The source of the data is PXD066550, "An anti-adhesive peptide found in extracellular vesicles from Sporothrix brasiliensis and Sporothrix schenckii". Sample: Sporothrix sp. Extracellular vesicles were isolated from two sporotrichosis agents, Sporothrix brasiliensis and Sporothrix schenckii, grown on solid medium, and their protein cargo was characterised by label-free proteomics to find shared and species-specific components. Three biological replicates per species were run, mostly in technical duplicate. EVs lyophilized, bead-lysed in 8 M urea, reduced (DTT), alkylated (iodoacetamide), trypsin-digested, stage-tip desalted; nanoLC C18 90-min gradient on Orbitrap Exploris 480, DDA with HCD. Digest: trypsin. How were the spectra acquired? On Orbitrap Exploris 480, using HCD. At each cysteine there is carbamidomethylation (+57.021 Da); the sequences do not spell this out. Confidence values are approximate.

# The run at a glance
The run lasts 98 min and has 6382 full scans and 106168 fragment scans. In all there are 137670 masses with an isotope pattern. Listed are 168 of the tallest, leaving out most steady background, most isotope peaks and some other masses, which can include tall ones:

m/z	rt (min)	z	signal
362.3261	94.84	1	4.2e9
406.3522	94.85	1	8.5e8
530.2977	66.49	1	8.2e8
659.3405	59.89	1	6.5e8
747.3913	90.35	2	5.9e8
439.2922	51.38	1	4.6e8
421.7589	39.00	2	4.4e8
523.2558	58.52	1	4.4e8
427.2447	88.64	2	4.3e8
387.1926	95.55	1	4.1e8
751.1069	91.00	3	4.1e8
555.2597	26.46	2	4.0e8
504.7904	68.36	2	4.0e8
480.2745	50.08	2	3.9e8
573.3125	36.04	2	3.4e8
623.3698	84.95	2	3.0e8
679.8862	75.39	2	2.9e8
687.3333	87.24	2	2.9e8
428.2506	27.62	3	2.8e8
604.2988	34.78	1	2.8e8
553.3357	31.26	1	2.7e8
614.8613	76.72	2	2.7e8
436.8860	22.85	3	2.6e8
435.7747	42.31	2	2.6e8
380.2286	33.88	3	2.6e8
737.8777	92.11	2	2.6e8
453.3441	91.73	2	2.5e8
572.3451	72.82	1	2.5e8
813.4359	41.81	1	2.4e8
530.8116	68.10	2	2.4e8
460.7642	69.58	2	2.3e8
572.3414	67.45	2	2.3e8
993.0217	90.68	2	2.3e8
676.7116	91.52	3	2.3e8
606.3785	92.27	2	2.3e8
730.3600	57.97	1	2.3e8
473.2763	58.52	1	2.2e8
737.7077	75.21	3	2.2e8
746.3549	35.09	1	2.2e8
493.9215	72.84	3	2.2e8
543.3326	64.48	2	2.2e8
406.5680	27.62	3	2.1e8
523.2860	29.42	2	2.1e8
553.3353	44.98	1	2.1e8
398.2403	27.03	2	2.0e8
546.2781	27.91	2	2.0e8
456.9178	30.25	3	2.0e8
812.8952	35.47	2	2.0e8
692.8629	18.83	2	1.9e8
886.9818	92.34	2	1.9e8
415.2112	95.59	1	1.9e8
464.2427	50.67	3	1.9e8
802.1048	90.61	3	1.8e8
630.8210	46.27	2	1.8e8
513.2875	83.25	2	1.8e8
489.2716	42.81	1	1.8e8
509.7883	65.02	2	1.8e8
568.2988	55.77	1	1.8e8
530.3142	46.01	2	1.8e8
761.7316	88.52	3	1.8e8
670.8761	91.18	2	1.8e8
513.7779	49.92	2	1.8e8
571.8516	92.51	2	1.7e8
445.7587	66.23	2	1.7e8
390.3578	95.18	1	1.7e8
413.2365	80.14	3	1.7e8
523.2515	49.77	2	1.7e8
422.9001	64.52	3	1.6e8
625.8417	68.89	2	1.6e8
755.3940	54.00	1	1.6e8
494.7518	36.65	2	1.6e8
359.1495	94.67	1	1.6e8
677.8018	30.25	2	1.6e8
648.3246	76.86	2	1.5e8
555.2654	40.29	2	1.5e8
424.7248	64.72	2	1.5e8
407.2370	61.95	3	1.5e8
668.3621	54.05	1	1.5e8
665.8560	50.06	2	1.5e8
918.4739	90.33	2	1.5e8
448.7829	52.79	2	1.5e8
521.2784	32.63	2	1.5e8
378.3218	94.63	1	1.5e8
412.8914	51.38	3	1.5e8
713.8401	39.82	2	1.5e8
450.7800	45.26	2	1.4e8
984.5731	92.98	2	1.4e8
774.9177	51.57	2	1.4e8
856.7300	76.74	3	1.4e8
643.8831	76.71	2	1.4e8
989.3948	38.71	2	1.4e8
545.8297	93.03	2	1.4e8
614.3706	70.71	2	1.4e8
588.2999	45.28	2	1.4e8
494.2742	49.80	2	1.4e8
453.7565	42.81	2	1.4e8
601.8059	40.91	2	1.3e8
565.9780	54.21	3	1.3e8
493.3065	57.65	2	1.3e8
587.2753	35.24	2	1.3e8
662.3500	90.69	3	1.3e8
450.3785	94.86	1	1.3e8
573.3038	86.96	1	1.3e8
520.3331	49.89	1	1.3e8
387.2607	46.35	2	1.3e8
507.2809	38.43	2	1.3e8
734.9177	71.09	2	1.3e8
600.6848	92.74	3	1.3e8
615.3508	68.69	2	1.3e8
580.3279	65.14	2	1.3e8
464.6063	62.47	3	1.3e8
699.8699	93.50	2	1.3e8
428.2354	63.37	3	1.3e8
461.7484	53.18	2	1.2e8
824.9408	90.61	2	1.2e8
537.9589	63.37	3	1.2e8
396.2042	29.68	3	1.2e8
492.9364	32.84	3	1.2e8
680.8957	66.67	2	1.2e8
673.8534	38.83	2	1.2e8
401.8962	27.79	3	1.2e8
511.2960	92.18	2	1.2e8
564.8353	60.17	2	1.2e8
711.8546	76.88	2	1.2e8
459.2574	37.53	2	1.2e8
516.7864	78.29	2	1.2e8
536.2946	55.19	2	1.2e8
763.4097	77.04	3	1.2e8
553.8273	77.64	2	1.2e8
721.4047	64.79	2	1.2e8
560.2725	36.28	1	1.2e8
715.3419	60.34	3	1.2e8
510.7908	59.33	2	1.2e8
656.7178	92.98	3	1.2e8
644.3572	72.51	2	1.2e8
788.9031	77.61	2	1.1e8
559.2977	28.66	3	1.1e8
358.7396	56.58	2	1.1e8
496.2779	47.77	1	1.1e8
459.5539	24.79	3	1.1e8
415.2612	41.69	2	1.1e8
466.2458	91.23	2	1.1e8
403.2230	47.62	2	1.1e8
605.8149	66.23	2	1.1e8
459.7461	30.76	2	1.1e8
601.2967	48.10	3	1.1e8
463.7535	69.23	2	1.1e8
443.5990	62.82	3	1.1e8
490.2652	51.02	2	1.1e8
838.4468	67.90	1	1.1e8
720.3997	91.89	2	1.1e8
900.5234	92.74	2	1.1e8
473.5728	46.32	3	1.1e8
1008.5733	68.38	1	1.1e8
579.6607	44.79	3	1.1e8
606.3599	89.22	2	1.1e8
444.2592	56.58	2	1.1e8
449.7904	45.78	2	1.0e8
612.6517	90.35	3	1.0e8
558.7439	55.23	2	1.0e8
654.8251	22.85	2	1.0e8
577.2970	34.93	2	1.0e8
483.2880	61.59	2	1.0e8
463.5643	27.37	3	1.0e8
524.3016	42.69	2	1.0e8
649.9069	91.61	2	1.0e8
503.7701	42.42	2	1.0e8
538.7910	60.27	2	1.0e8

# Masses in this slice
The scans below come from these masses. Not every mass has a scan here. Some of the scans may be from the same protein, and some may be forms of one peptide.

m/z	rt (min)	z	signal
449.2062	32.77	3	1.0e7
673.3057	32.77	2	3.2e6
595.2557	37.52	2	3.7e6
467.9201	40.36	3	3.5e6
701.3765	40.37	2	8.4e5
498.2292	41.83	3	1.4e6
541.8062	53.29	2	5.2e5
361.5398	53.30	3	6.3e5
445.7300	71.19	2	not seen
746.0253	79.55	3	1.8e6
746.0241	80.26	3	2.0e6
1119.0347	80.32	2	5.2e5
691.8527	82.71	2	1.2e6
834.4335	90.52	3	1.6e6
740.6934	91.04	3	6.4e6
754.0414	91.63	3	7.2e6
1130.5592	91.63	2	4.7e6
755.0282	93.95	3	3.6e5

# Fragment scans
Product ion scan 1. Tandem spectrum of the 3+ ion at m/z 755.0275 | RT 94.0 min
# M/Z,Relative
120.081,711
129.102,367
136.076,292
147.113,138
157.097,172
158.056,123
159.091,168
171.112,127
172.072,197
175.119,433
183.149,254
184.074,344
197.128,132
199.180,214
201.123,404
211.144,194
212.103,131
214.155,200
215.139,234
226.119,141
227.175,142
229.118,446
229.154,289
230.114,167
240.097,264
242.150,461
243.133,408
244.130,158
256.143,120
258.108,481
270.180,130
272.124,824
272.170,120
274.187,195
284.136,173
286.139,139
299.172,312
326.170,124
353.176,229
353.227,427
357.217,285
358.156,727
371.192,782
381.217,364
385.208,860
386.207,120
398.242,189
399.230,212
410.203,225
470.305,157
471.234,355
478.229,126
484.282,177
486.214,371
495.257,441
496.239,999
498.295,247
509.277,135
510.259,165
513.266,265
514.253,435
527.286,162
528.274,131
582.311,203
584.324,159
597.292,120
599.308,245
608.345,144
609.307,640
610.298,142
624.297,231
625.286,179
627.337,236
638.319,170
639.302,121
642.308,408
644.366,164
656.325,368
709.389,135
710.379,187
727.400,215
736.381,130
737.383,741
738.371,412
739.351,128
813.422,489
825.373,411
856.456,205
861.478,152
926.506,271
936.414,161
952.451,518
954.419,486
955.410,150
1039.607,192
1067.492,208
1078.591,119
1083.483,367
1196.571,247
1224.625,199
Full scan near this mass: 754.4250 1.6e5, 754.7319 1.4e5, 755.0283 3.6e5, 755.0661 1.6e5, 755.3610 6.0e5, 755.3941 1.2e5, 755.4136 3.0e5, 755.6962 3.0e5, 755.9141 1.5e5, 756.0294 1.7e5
Interpreted peaks: {"Y immonium": 136.076, "b1": 158.056, "y1": 175.119, "b2-NH3": 240.097, "b3-NH3": 353.176, "b7-H2O^2+": 410.203, "y5": 609.307, "y11^2+": 656.325, "b6": 736.381, "y7": 825.373, "y8-H2O": 936.414, "b8": 952.451, "y8": 954.419, "y9": 1067.492, "b9": 1083.483, "b10": 1196.571}
Interpretation: (carb)-NVIQHTTDMLLESEGYVDR
Probability: 75%

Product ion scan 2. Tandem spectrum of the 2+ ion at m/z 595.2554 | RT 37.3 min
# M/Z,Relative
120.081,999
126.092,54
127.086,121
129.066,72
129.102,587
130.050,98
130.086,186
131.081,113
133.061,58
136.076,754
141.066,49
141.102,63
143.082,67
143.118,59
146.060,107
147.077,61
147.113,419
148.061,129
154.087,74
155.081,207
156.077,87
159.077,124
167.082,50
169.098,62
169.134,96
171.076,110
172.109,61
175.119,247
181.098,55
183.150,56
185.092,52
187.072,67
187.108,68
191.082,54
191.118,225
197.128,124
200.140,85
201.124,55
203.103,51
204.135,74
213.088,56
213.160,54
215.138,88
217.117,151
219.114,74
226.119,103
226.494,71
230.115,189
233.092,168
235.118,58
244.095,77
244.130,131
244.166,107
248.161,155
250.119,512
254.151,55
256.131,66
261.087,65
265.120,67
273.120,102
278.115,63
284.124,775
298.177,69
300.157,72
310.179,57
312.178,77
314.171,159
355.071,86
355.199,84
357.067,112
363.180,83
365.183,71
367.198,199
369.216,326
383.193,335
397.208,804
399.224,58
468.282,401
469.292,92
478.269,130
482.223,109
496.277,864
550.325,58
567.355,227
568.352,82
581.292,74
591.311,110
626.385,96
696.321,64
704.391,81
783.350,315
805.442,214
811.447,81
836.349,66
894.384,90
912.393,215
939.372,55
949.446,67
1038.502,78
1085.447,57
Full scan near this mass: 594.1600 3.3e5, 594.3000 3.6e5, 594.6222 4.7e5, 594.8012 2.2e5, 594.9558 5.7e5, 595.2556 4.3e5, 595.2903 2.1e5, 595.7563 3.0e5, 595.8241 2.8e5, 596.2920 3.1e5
Interpreted peaks: {"y1-H2O": 129.102, "y1-NH3": 130.086, "Y immonium": 136.076, "y1": 147.113, "a2": 250.119, "b2-NH3": 261.087, "b2": 278.115, "y2": 310.179, "y3": 367.198, "y4": 482.223, "y5": 581.292, "y6": 696.321, "y7": 783.350, "y8-H2O": 894.384, "y8": 912.393}
Interpretation: NYESDVDGYK
Probability: 99%

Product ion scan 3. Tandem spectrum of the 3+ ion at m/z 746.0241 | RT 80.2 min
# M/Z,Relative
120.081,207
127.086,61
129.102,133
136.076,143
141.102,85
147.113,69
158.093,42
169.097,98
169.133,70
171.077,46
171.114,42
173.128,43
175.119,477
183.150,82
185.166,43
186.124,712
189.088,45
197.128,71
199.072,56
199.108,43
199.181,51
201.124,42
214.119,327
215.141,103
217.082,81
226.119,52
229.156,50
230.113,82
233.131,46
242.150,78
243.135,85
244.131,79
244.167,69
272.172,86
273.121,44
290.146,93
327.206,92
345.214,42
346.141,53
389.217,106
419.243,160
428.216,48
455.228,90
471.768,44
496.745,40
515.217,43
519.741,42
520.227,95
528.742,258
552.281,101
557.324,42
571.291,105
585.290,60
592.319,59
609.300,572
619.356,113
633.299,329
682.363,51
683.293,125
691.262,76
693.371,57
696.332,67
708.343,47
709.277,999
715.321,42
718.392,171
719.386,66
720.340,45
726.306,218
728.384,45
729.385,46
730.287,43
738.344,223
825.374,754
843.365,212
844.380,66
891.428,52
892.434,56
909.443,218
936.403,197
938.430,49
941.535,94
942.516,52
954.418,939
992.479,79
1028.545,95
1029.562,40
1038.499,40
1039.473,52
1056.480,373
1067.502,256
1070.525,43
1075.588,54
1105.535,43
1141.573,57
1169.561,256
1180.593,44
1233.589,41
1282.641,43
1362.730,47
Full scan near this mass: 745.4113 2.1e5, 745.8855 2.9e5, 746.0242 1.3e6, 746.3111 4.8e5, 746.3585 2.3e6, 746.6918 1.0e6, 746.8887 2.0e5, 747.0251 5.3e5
Interpreted peaks: {"Y immonium": 136.076, "y1-NH3": 158.093, "y1": 175.119, "a2": 186.124, "int. TD-CO": 189.088, "int. TD-H2O": 199.072, "b2": 214.119, "int. LE-CO": 215.141, "int. TD": 217.082, "int. IQ": 242.150, "int. LE": 243.135, "y2-NH3": 273.121, "y2": 290.146, "b3": 327.206, "y3": 389.217, "b8^2+": 455.228, "b9-H2O^2+": 519.741, "b9-NH3^2+": 520.227, "b9^2+": 528.742, "y4": 552.281, "b10^2+": 585.290, "b5": 592.319, "y5": 609.300, "b6": 693.371, "y6-H2O": 720.340, "y6": 738.344, "y7": 825.374, "b8-H2O": 891.428, "b8-H2O M+1": 892.434, "b8": 909.443, "y8-H2O": 936.403, "y8": 954.418, "b9-CH4SO": 992.479, "b9": 1056.480, "y9": 1067.502, "a10": 1141.573, "b10": 1169.561, "y10": 1180.593, "b11": 1282.641}
Interpretation: NVIQHTTDM(ox)LLESEGYVDR
Probability: 99%

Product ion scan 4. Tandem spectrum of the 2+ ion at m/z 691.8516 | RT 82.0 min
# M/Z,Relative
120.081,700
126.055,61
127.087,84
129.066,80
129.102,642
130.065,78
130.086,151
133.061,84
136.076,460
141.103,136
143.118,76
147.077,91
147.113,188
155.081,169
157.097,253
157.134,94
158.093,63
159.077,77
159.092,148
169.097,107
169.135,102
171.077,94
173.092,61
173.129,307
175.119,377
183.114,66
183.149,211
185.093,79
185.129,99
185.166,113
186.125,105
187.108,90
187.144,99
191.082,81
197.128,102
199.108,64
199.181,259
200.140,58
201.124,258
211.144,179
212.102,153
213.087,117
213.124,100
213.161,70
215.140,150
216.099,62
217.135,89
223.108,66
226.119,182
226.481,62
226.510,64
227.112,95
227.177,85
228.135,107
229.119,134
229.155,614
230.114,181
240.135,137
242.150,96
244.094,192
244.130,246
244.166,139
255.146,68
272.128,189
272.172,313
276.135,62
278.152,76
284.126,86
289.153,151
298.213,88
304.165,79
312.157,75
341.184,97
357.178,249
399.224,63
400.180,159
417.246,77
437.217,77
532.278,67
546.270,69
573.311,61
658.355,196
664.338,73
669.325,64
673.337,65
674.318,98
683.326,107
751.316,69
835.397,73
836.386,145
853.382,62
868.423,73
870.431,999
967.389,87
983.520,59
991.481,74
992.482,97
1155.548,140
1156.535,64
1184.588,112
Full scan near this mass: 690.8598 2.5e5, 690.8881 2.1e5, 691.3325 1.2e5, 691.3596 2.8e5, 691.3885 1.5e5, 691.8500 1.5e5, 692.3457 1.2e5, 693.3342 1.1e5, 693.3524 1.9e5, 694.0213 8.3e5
Interpreted peaks: {"a1": 129.102, "b1": 157.097, "y1-NH3": 158.093, "y1": 175.119, "a2": 244.130, "y2-NH3": 255.146, "b2": 272.128, "y2": 272.172, "int. GEP": 284.126, "int. DQI": 357.178, "b3": 400.180, "y6": 658.355, "p-NH3^2+": 683.326, "y8": 870.431, "y9": 983.520}
Interpretation: (carb)-LDQIPDLSGEPR
Probability: 85%

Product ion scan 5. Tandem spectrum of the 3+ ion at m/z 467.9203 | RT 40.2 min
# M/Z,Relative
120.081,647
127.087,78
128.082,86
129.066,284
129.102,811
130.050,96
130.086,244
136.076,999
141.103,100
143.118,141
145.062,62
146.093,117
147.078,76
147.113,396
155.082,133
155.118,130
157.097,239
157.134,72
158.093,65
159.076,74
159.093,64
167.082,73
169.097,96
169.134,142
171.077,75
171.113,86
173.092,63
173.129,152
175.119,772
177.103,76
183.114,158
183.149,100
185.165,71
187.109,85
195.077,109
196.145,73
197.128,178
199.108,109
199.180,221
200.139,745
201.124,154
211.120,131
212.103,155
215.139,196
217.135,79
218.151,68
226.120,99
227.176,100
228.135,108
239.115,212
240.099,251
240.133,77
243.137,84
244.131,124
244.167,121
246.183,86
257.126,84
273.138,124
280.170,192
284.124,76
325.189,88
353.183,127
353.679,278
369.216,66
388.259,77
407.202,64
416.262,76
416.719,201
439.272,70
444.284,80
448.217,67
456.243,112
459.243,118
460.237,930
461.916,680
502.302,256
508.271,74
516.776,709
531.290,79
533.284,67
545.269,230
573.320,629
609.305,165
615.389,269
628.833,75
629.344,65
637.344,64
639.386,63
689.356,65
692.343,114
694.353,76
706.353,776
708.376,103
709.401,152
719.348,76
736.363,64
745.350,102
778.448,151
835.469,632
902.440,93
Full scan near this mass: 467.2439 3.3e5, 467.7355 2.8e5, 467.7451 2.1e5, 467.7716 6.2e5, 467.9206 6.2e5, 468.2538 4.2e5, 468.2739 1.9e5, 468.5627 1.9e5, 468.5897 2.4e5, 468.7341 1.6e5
Interpreted peaks: {"y1-NH3": 158.093, "y1": 175.119, "b2-H2O": 239.115, "b2-NH3": 240.099, "b2": 257.126, "y4^2+": 280.170, "b3-NH3": 353.183, "y7^2+": 416.719, "y8^2+": 460.237, "p-H2O^3+": 461.916, "y9^2+": 516.776, "y10^2+": 573.320, "y11-NH3^2+": 628.833, "y11^2+": 637.344, "y8-NH3": 902.440}
Interpretation: QQLLSGTDRLDR
Probability: 99%

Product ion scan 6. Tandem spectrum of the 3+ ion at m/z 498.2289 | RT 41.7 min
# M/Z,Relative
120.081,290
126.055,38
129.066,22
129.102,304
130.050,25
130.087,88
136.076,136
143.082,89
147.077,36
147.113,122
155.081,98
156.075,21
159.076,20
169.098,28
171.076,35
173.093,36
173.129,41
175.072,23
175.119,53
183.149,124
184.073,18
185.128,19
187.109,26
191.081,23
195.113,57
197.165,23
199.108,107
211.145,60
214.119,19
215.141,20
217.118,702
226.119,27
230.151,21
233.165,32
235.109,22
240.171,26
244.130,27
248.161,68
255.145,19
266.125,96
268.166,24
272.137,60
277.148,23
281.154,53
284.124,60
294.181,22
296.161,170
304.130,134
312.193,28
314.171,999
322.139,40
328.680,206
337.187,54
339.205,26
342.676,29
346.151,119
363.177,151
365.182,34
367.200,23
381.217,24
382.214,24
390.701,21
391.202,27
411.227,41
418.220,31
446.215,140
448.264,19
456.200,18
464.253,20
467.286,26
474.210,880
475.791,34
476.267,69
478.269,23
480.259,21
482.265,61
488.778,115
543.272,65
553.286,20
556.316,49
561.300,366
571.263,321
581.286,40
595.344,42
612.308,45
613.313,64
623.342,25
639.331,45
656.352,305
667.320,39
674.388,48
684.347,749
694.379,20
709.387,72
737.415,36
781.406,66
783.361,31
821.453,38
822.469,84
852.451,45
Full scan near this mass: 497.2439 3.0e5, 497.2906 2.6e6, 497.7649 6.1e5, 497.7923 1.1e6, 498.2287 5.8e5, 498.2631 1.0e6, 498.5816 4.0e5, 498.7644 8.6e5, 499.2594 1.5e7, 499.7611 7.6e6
Interpreted peaks: {"F immonium": 120.081, "y1-H2O": 129.102, "y1-NH3": 130.087, "Y immonium": 136.076, "y2-NH3^2+": 147.077, "y1": 147.113, "y3": 367.200, "b3": 418.220, "b4": 581.286, "y7": 783.361}
Interpretation: FRNYESDVDGYK
Probability: 35%
Probable co-eluting peptide: AAASAIESFK [z=2] - b2 143.082, b3 214.119, y2 294.181, y3 381.217, y5 623.342, y6 694.379, y8 852.451

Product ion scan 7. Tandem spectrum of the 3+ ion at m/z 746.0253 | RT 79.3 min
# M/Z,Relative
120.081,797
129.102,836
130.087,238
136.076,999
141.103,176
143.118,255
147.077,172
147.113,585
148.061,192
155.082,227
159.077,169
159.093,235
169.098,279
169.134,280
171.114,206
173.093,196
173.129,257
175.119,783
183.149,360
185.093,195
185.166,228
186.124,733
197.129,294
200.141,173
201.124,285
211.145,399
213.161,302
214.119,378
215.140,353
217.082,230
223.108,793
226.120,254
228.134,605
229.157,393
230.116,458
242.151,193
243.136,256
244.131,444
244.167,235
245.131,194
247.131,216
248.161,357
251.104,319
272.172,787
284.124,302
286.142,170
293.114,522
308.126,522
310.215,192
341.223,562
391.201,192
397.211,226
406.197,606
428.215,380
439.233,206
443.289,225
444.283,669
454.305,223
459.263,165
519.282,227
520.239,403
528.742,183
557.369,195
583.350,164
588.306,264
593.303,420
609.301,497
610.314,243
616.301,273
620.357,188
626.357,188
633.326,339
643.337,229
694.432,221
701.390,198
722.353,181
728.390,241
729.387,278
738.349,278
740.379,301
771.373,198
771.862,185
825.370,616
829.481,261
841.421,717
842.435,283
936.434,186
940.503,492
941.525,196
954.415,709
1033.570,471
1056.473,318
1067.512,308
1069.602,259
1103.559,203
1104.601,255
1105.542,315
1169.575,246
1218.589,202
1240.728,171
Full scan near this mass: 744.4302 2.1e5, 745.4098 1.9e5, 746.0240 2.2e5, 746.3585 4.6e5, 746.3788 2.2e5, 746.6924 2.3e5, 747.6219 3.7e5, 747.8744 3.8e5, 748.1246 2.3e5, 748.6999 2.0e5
Same precursor as scan 3. The peaks in common include that scan's b9^2+, b10, y1, y5, y6, y7, y8 and y9.
Interpreted peaks: {"Y immonium": 136.076, "y1": 175.119, "a2": 186.124, "b2": 214.119, "b9-NH3^2+": 520.239, "b9^2+": 528.742, "y5": 609.301, "y6": 738.349, "y7": 825.370, "y8": 954.415, "b9": 1056.473, "y9": 1067.512, "b10": 1169.575}
Interpretation: NVIQHTTDM(ox)LLESEGYVDR
Probability: 90%

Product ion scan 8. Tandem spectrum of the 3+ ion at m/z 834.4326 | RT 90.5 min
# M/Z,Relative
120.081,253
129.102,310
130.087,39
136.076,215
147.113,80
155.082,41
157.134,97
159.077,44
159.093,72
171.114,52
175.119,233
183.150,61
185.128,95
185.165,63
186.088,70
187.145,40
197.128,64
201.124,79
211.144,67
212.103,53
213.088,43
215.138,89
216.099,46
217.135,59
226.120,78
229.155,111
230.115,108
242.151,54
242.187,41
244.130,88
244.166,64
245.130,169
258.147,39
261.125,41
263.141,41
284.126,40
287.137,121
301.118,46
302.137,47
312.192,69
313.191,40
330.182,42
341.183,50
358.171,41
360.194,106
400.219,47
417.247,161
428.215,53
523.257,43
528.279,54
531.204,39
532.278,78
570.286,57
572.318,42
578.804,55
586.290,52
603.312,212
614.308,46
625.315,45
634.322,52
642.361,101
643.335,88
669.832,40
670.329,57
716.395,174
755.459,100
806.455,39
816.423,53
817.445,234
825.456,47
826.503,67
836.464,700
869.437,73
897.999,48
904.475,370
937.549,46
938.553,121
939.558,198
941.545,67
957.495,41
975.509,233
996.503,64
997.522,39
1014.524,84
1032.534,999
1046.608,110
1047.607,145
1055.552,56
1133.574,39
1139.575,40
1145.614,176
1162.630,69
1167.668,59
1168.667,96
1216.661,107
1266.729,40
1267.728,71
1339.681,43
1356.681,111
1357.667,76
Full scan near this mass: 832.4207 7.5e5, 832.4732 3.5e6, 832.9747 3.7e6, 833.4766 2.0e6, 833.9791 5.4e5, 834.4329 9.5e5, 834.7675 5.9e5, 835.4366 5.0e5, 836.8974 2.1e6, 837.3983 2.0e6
Interpreted peaks: {"int. AL-CO": 157.134, "int. AS": 159.077, "int. IG": 171.114, "y1": 175.119, "int. AL": 185.128, "int. AN": 186.088, "int. TL-CO": 187.145, "int. TL-H2O": 197.128, "int. TL": 215.138, "int. SQ": 216.099, "int. AIG": 242.151, "b2": 242.187, "int. TEA-H2O": 284.126, "y2-NH3": 287.137, "int. AND": 301.118, "int. TEA": 302.137, "int. QAL": 313.191, "y3-NH3": 400.219, "y3": 417.247, "b10^2+": 528.279, "y4": 532.278, "b11-NH3^2+": 570.286, "b11^2+": 578.804, "y5-NH3": 586.290, "y5": 603.312, "b12-H2O^2+": 634.322, "b6": 642.361, "b13-H2O^2+": 669.832, "b13-NH3^2+": 670.329, "y6": 716.395, "y7": 817.445, "y8": 904.475, "y9-H2O": 957.495, "y9": 975.509, "y10-H2O": 1014.524, "y10": 1032.534, "b10": 1055.552, "b11-NH3": 1139.575, "y11": 1145.614, "y12": 1216.661, "b13": 1356.681}
Interpretation: LKNSQALANDTEAIGASTLADLER
Probability: 99%

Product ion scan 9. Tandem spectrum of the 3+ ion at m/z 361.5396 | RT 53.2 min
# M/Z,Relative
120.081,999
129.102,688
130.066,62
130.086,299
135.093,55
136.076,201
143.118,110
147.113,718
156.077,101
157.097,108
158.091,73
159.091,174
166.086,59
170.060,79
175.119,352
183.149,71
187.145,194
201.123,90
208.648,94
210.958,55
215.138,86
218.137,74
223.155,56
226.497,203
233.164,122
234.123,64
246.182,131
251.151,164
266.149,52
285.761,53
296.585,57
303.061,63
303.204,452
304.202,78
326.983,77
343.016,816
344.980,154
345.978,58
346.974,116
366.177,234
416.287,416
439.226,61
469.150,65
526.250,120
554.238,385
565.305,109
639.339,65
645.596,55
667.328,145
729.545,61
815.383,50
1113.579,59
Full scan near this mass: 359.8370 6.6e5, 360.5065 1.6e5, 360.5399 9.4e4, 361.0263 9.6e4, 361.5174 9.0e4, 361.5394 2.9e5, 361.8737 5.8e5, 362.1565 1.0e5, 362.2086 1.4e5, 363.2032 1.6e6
Interpreted peaks: {"y1-H2O": 129.102, "y1-NH3": 130.086, "y1": 147.113, "y4^2+": 208.648, "a2": 223.155, "y2": 246.182, "b2": 251.151, "y3": 303.204, "b3": 366.177, "y4": 416.287, "b5": 554.238, "b6": 667.328}
Interpretation: LHDMGILGVK
Probability: 99%

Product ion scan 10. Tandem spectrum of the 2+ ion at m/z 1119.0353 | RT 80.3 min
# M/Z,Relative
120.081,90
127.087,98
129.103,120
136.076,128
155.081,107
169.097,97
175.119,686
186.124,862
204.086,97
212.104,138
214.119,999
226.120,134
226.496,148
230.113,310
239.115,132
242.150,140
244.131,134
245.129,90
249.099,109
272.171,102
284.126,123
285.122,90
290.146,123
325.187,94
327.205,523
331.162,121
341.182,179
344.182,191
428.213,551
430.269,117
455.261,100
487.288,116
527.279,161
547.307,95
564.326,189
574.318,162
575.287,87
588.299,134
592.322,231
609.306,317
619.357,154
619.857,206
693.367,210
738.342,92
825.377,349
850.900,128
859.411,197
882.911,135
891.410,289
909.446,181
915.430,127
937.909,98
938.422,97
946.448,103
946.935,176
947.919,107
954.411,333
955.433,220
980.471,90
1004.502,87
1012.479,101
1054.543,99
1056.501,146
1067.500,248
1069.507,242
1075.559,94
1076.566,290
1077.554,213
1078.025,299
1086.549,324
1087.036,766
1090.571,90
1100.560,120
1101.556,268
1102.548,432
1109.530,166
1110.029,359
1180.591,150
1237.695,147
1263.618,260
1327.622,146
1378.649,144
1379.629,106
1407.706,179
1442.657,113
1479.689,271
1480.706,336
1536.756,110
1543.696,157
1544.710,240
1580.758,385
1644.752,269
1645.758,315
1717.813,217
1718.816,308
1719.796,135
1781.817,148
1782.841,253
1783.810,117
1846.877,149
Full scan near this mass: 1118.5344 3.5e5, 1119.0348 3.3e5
Interpreted peaks: {"Y immonium": 136.076, "y1": 175.119, "a2": 186.124, "b2": 214.119, "int. HT": 239.115, "int. IQ": 242.150, "y2": 290.146, "b3": 327.205, "b4": 455.261, "a5": 564.326, "b5-H2O": 574.318, "b5-NH3": 575.287, "b5": 592.322, "y5": 609.306, "b6": 693.367, "y6": 738.342, "y7": 825.377, "y15-CH4SO^2+": 859.411, "y15^2+": 891.410, "b8": 909.446, "b16-H2O^2+": 915.430, "y16-NH3^2+": 946.935, "y8": 954.411, "y16^2+": 955.433, "y9": 1067.500, "p-H2O^2+": 1109.530, "p-NH3^2+": 1110.029, "y10": 1180.591, "y11-CH4SO": 1263.618, "y11": 1327.622, "y12-CH4SO": 1378.649, "y12": 1442.657, "y13-CH4SO": 1479.689, "b13-H2O": 1480.706, "y13": 1543.696, "y13 M+1": 1544.710, "y14": 1644.752, "y14 M+1": 1645.758, "y15-CH4SO": 1717.813, "y15-CH4SO M+1": 1718.816, "y15": 1781.817}
Interpretation: NVIQHTTDM(ox)LLESEGYVDR at M+1
Probability: 99%

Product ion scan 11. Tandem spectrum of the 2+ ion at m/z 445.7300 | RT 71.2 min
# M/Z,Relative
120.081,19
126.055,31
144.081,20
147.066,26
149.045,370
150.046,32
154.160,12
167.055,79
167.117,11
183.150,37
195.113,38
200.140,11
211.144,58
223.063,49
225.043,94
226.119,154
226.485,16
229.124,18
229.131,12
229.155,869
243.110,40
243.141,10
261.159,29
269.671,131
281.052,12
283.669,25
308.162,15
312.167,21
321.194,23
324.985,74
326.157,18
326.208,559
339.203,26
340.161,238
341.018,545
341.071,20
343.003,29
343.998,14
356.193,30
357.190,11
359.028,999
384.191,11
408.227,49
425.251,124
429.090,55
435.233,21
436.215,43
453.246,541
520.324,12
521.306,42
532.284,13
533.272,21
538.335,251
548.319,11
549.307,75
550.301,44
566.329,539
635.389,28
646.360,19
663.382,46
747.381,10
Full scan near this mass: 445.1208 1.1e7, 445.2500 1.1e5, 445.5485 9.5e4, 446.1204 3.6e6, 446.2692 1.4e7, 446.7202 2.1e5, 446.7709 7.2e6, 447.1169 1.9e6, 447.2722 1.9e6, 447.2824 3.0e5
Interpreted peaks: none
Interpretation: none found

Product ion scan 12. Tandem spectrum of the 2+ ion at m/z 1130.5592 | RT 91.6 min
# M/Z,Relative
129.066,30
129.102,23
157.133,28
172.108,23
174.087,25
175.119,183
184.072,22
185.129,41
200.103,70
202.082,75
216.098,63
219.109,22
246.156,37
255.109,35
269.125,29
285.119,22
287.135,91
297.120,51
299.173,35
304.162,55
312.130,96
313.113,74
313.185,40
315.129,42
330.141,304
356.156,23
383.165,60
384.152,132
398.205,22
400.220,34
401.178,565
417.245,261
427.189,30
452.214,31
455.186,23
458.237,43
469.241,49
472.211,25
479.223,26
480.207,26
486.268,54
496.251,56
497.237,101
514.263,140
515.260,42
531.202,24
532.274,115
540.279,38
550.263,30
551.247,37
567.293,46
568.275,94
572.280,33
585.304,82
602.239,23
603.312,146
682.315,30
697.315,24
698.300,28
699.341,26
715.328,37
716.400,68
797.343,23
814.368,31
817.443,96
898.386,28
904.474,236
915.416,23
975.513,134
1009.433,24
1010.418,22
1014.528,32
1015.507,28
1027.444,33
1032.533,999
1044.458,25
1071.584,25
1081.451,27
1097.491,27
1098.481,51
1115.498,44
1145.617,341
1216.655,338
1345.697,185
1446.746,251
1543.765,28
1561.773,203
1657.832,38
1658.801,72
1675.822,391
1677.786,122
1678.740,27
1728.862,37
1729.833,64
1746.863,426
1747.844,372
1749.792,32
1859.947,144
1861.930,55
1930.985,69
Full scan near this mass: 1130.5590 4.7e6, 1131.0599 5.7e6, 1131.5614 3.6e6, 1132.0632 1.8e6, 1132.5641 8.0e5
Compared with scan 8, this peptide measures about 241.17 Da lighter. Recurring here: scan 8's y5, y6, y7, y8, y9, y10, y11 and y12. Moved by the same mass: scan 8's b10 to 814.368 (b8 here), b13 to 1115.498 (b11 here).
Interpreted peaks: {"int. GA": 129.066, "int. AL-CO": 157.133, "int. QA-CO": 172.108, "a2": 174.087, "y1": 175.119, "b2-H2O": 184.072, "int. AL": 185.129, "int. QA": 200.103, "b2": 202.082, "int. SQ": 216.098, "y2-NH3": 287.135, "int. LAN": 299.173, "y2": 304.162, "b3-H2O": 312.130, "b3-NH3": 313.113, "int. QAL": 313.185, "b3": 330.141, "b4-H2O": 383.165, "b4-NH3": 384.152, "y3-NH3": 400.220, "b4": 401.178, "y3": 417.245, "a5": 486.268, "b5-H2O": 496.251, "b5-NH3": 497.237, "b5": 514.263, "y4": 532.274, "b6-H2O": 567.293, "b6-NH3": 568.275, "b6": 585.304, "y5": 603.312, "b7-NH3": 682.315, "b7": 699.341, "y6": 716.400, "b8-NH3": 797.343, "b8": 814.368, "y7": 817.443, "b9-NH3": 898.386, "y8": 904.474, "b9": 915.416, "y9": 975.513, "y10-H2O": 1014.528, "y10-NH3": 1015.507, "b10-NH3": 1027.444, "y10": 1032.533, "b10": 1044.458, "b11-H2O": 1097.491, "b11-NH3": 1098.481, "b11": 1115.498, "y11": 1145.617, "y12": 1216.655, "y13": 1345.697, "y14": 1446.746, "y15-H2O": 1543.765, "y15": 1561.773, "y16-NH3": 1658.801, "y16": 1675.822, "y17-NH3": 1729.833, "y17": 1746.863, "y18": 1859.947, "y19": 1930.985}
Interpretation: NSQALANDTEAIGASTLADLER
Probability: 99%

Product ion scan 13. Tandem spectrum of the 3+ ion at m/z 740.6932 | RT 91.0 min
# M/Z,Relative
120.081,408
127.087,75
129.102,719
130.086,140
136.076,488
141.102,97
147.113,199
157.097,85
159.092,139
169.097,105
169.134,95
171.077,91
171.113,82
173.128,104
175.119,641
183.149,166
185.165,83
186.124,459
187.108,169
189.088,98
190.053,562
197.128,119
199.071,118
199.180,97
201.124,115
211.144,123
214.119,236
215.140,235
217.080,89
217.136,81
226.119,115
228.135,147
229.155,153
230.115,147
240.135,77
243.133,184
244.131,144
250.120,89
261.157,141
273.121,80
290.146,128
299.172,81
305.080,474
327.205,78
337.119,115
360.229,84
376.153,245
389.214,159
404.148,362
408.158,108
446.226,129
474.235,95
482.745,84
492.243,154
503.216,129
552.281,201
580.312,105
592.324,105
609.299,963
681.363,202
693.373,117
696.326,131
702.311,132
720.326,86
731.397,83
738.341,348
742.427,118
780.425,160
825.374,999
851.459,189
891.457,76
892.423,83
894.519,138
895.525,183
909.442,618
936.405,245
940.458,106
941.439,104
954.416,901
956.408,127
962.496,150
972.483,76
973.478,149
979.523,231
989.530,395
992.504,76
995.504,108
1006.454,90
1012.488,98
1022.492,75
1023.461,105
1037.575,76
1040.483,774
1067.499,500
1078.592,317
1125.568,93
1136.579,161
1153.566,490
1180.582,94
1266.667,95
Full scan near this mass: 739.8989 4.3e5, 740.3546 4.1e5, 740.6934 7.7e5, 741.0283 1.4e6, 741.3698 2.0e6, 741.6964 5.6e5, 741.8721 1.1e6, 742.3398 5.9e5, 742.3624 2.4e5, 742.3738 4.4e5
Against scan 3, this peptide measures about 15.99 Da lighter. Recurring here: scan 3's y3, y4, y5, y6, y7, y8, y9 and y10. Shifted by that mass: that scan's b9 to 1040.483, b10 to 1153.566.
Interpreted peaks: {"Y immonium": 136.076, "y1": 175.119, "a2": 186.124, "int. TD-CO": 189.088, "int. TD-H2O": 199.071, "b2": 214.119, "int. LE-CO": 215.140, "int. TD": 217.080, "int. LE": 243.133, "y2-NH3": 273.121, "y2": 290.146, "b3": 327.205, "y3": 389.214, "y4": 552.281, "b5": 592.324, "y5": 609.299, "b6": 693.373, "y6-H2O": 720.326, "y6": 738.341, "y7": 825.374, "b8-NH3": 892.423, "b8": 909.442, "y8-H2O": 936.405, "y8": 954.416, "a9": 1012.488, "b9": 1040.483, "y9": 1067.499, "a10": 1125.568, "b10": 1153.566, "y10": 1180.582}
Interpretation: NVIQHTTDMLLESEGYVDR
Probability: 99%

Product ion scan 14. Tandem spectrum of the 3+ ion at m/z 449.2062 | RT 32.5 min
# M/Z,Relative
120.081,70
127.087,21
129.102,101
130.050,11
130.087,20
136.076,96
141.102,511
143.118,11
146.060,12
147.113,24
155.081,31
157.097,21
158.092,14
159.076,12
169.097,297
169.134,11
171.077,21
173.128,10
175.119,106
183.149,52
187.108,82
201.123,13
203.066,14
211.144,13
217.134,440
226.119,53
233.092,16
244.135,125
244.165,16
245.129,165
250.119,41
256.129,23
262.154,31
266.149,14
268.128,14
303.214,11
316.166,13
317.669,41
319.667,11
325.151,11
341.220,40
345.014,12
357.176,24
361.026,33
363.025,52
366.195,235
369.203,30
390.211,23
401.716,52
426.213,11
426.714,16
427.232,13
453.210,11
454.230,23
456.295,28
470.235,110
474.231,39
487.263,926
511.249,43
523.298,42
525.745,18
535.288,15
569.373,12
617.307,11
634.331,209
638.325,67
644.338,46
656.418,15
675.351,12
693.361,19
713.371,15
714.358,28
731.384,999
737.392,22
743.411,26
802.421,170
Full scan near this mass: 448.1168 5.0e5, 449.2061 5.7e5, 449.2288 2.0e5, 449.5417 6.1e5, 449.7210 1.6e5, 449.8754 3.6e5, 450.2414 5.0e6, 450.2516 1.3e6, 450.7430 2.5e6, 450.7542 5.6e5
Relative to scan 2, this peptide measures about 156.10 Da heavier. Moved by the same mass: scan 2's y1 to 303.214 (y2 here), y3 to 523.298 (y4 here), y4 to 638.325 (y5 here), y5 to 737.392 (y6 here).
Interpreted peaks: {"Y immonium": 136.076, "y1-NH3": 158.092, "y1": 175.119, "a2": 250.119, "y4^2+": 262.154, "y2": 303.214, "y5^2+": 319.667, "y6^2+": 369.203, "y7^2+": 426.714, "y8^2+": 470.235, "y4": 523.298, "y9-H2O^2+": 525.745, "y5": 638.325, "y6": 737.392}
Interpretation: NYESDVDGYKR
Probability: 90%

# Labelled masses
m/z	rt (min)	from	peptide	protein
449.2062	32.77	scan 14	NYESDVDGYKR	vti1
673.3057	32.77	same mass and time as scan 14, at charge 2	NYESDVDGYKR	vti1
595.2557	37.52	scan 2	NYESDVDGYK	vti1
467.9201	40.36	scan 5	QQLLSGTDRLDR	vti1
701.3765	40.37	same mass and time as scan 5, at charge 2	QQLLSGTDRLDR	vti1
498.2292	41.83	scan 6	FRNYESDVDGYK (only a guess)	vti1, if the peptide is right
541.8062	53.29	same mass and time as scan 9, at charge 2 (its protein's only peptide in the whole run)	LHDMGILGVK	imp3 (rests on one peptide)
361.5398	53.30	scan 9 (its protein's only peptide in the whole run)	LHDMGILGVK	imp3 (rests on one peptide)
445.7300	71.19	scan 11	unlabelled	-
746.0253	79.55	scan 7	NVIQHTTDM(ox)LLESEGYVDR	vti1
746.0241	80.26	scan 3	NVIQHTTDM(ox)LLESEGYVDR	vti1
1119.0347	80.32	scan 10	NVIQHTTDM(ox)LLESEGYVDR at M+1	vti1
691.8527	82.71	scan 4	(carb)-LDQIPDLSGEPR	a variant or close relative of vti1
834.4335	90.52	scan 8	LKNSQALANDTEAIGASTLADLER	vti1
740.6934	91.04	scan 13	NVIQHTTDMLLESEGYVDR	vti1
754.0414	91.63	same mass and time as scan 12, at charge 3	NSQALANDTEAIGASTLADLER	vti1
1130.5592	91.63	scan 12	NSQALANDTEAIGASTLADLER	vti1
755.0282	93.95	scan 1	(carb)-NVIQHTTDMLLESEGYVDR (uncertain)	vti1, if the peptide is right

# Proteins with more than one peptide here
- Scans 2, 3, 4, 5, 7, 8, 10, 12, 13 and 14: 7 peptides of t-SNARE VTI1 (vti1, A0ABP0CKY6, Sporothrix eucalyptigena) or of its close relatives. Scans 1 and 6 may belong here too.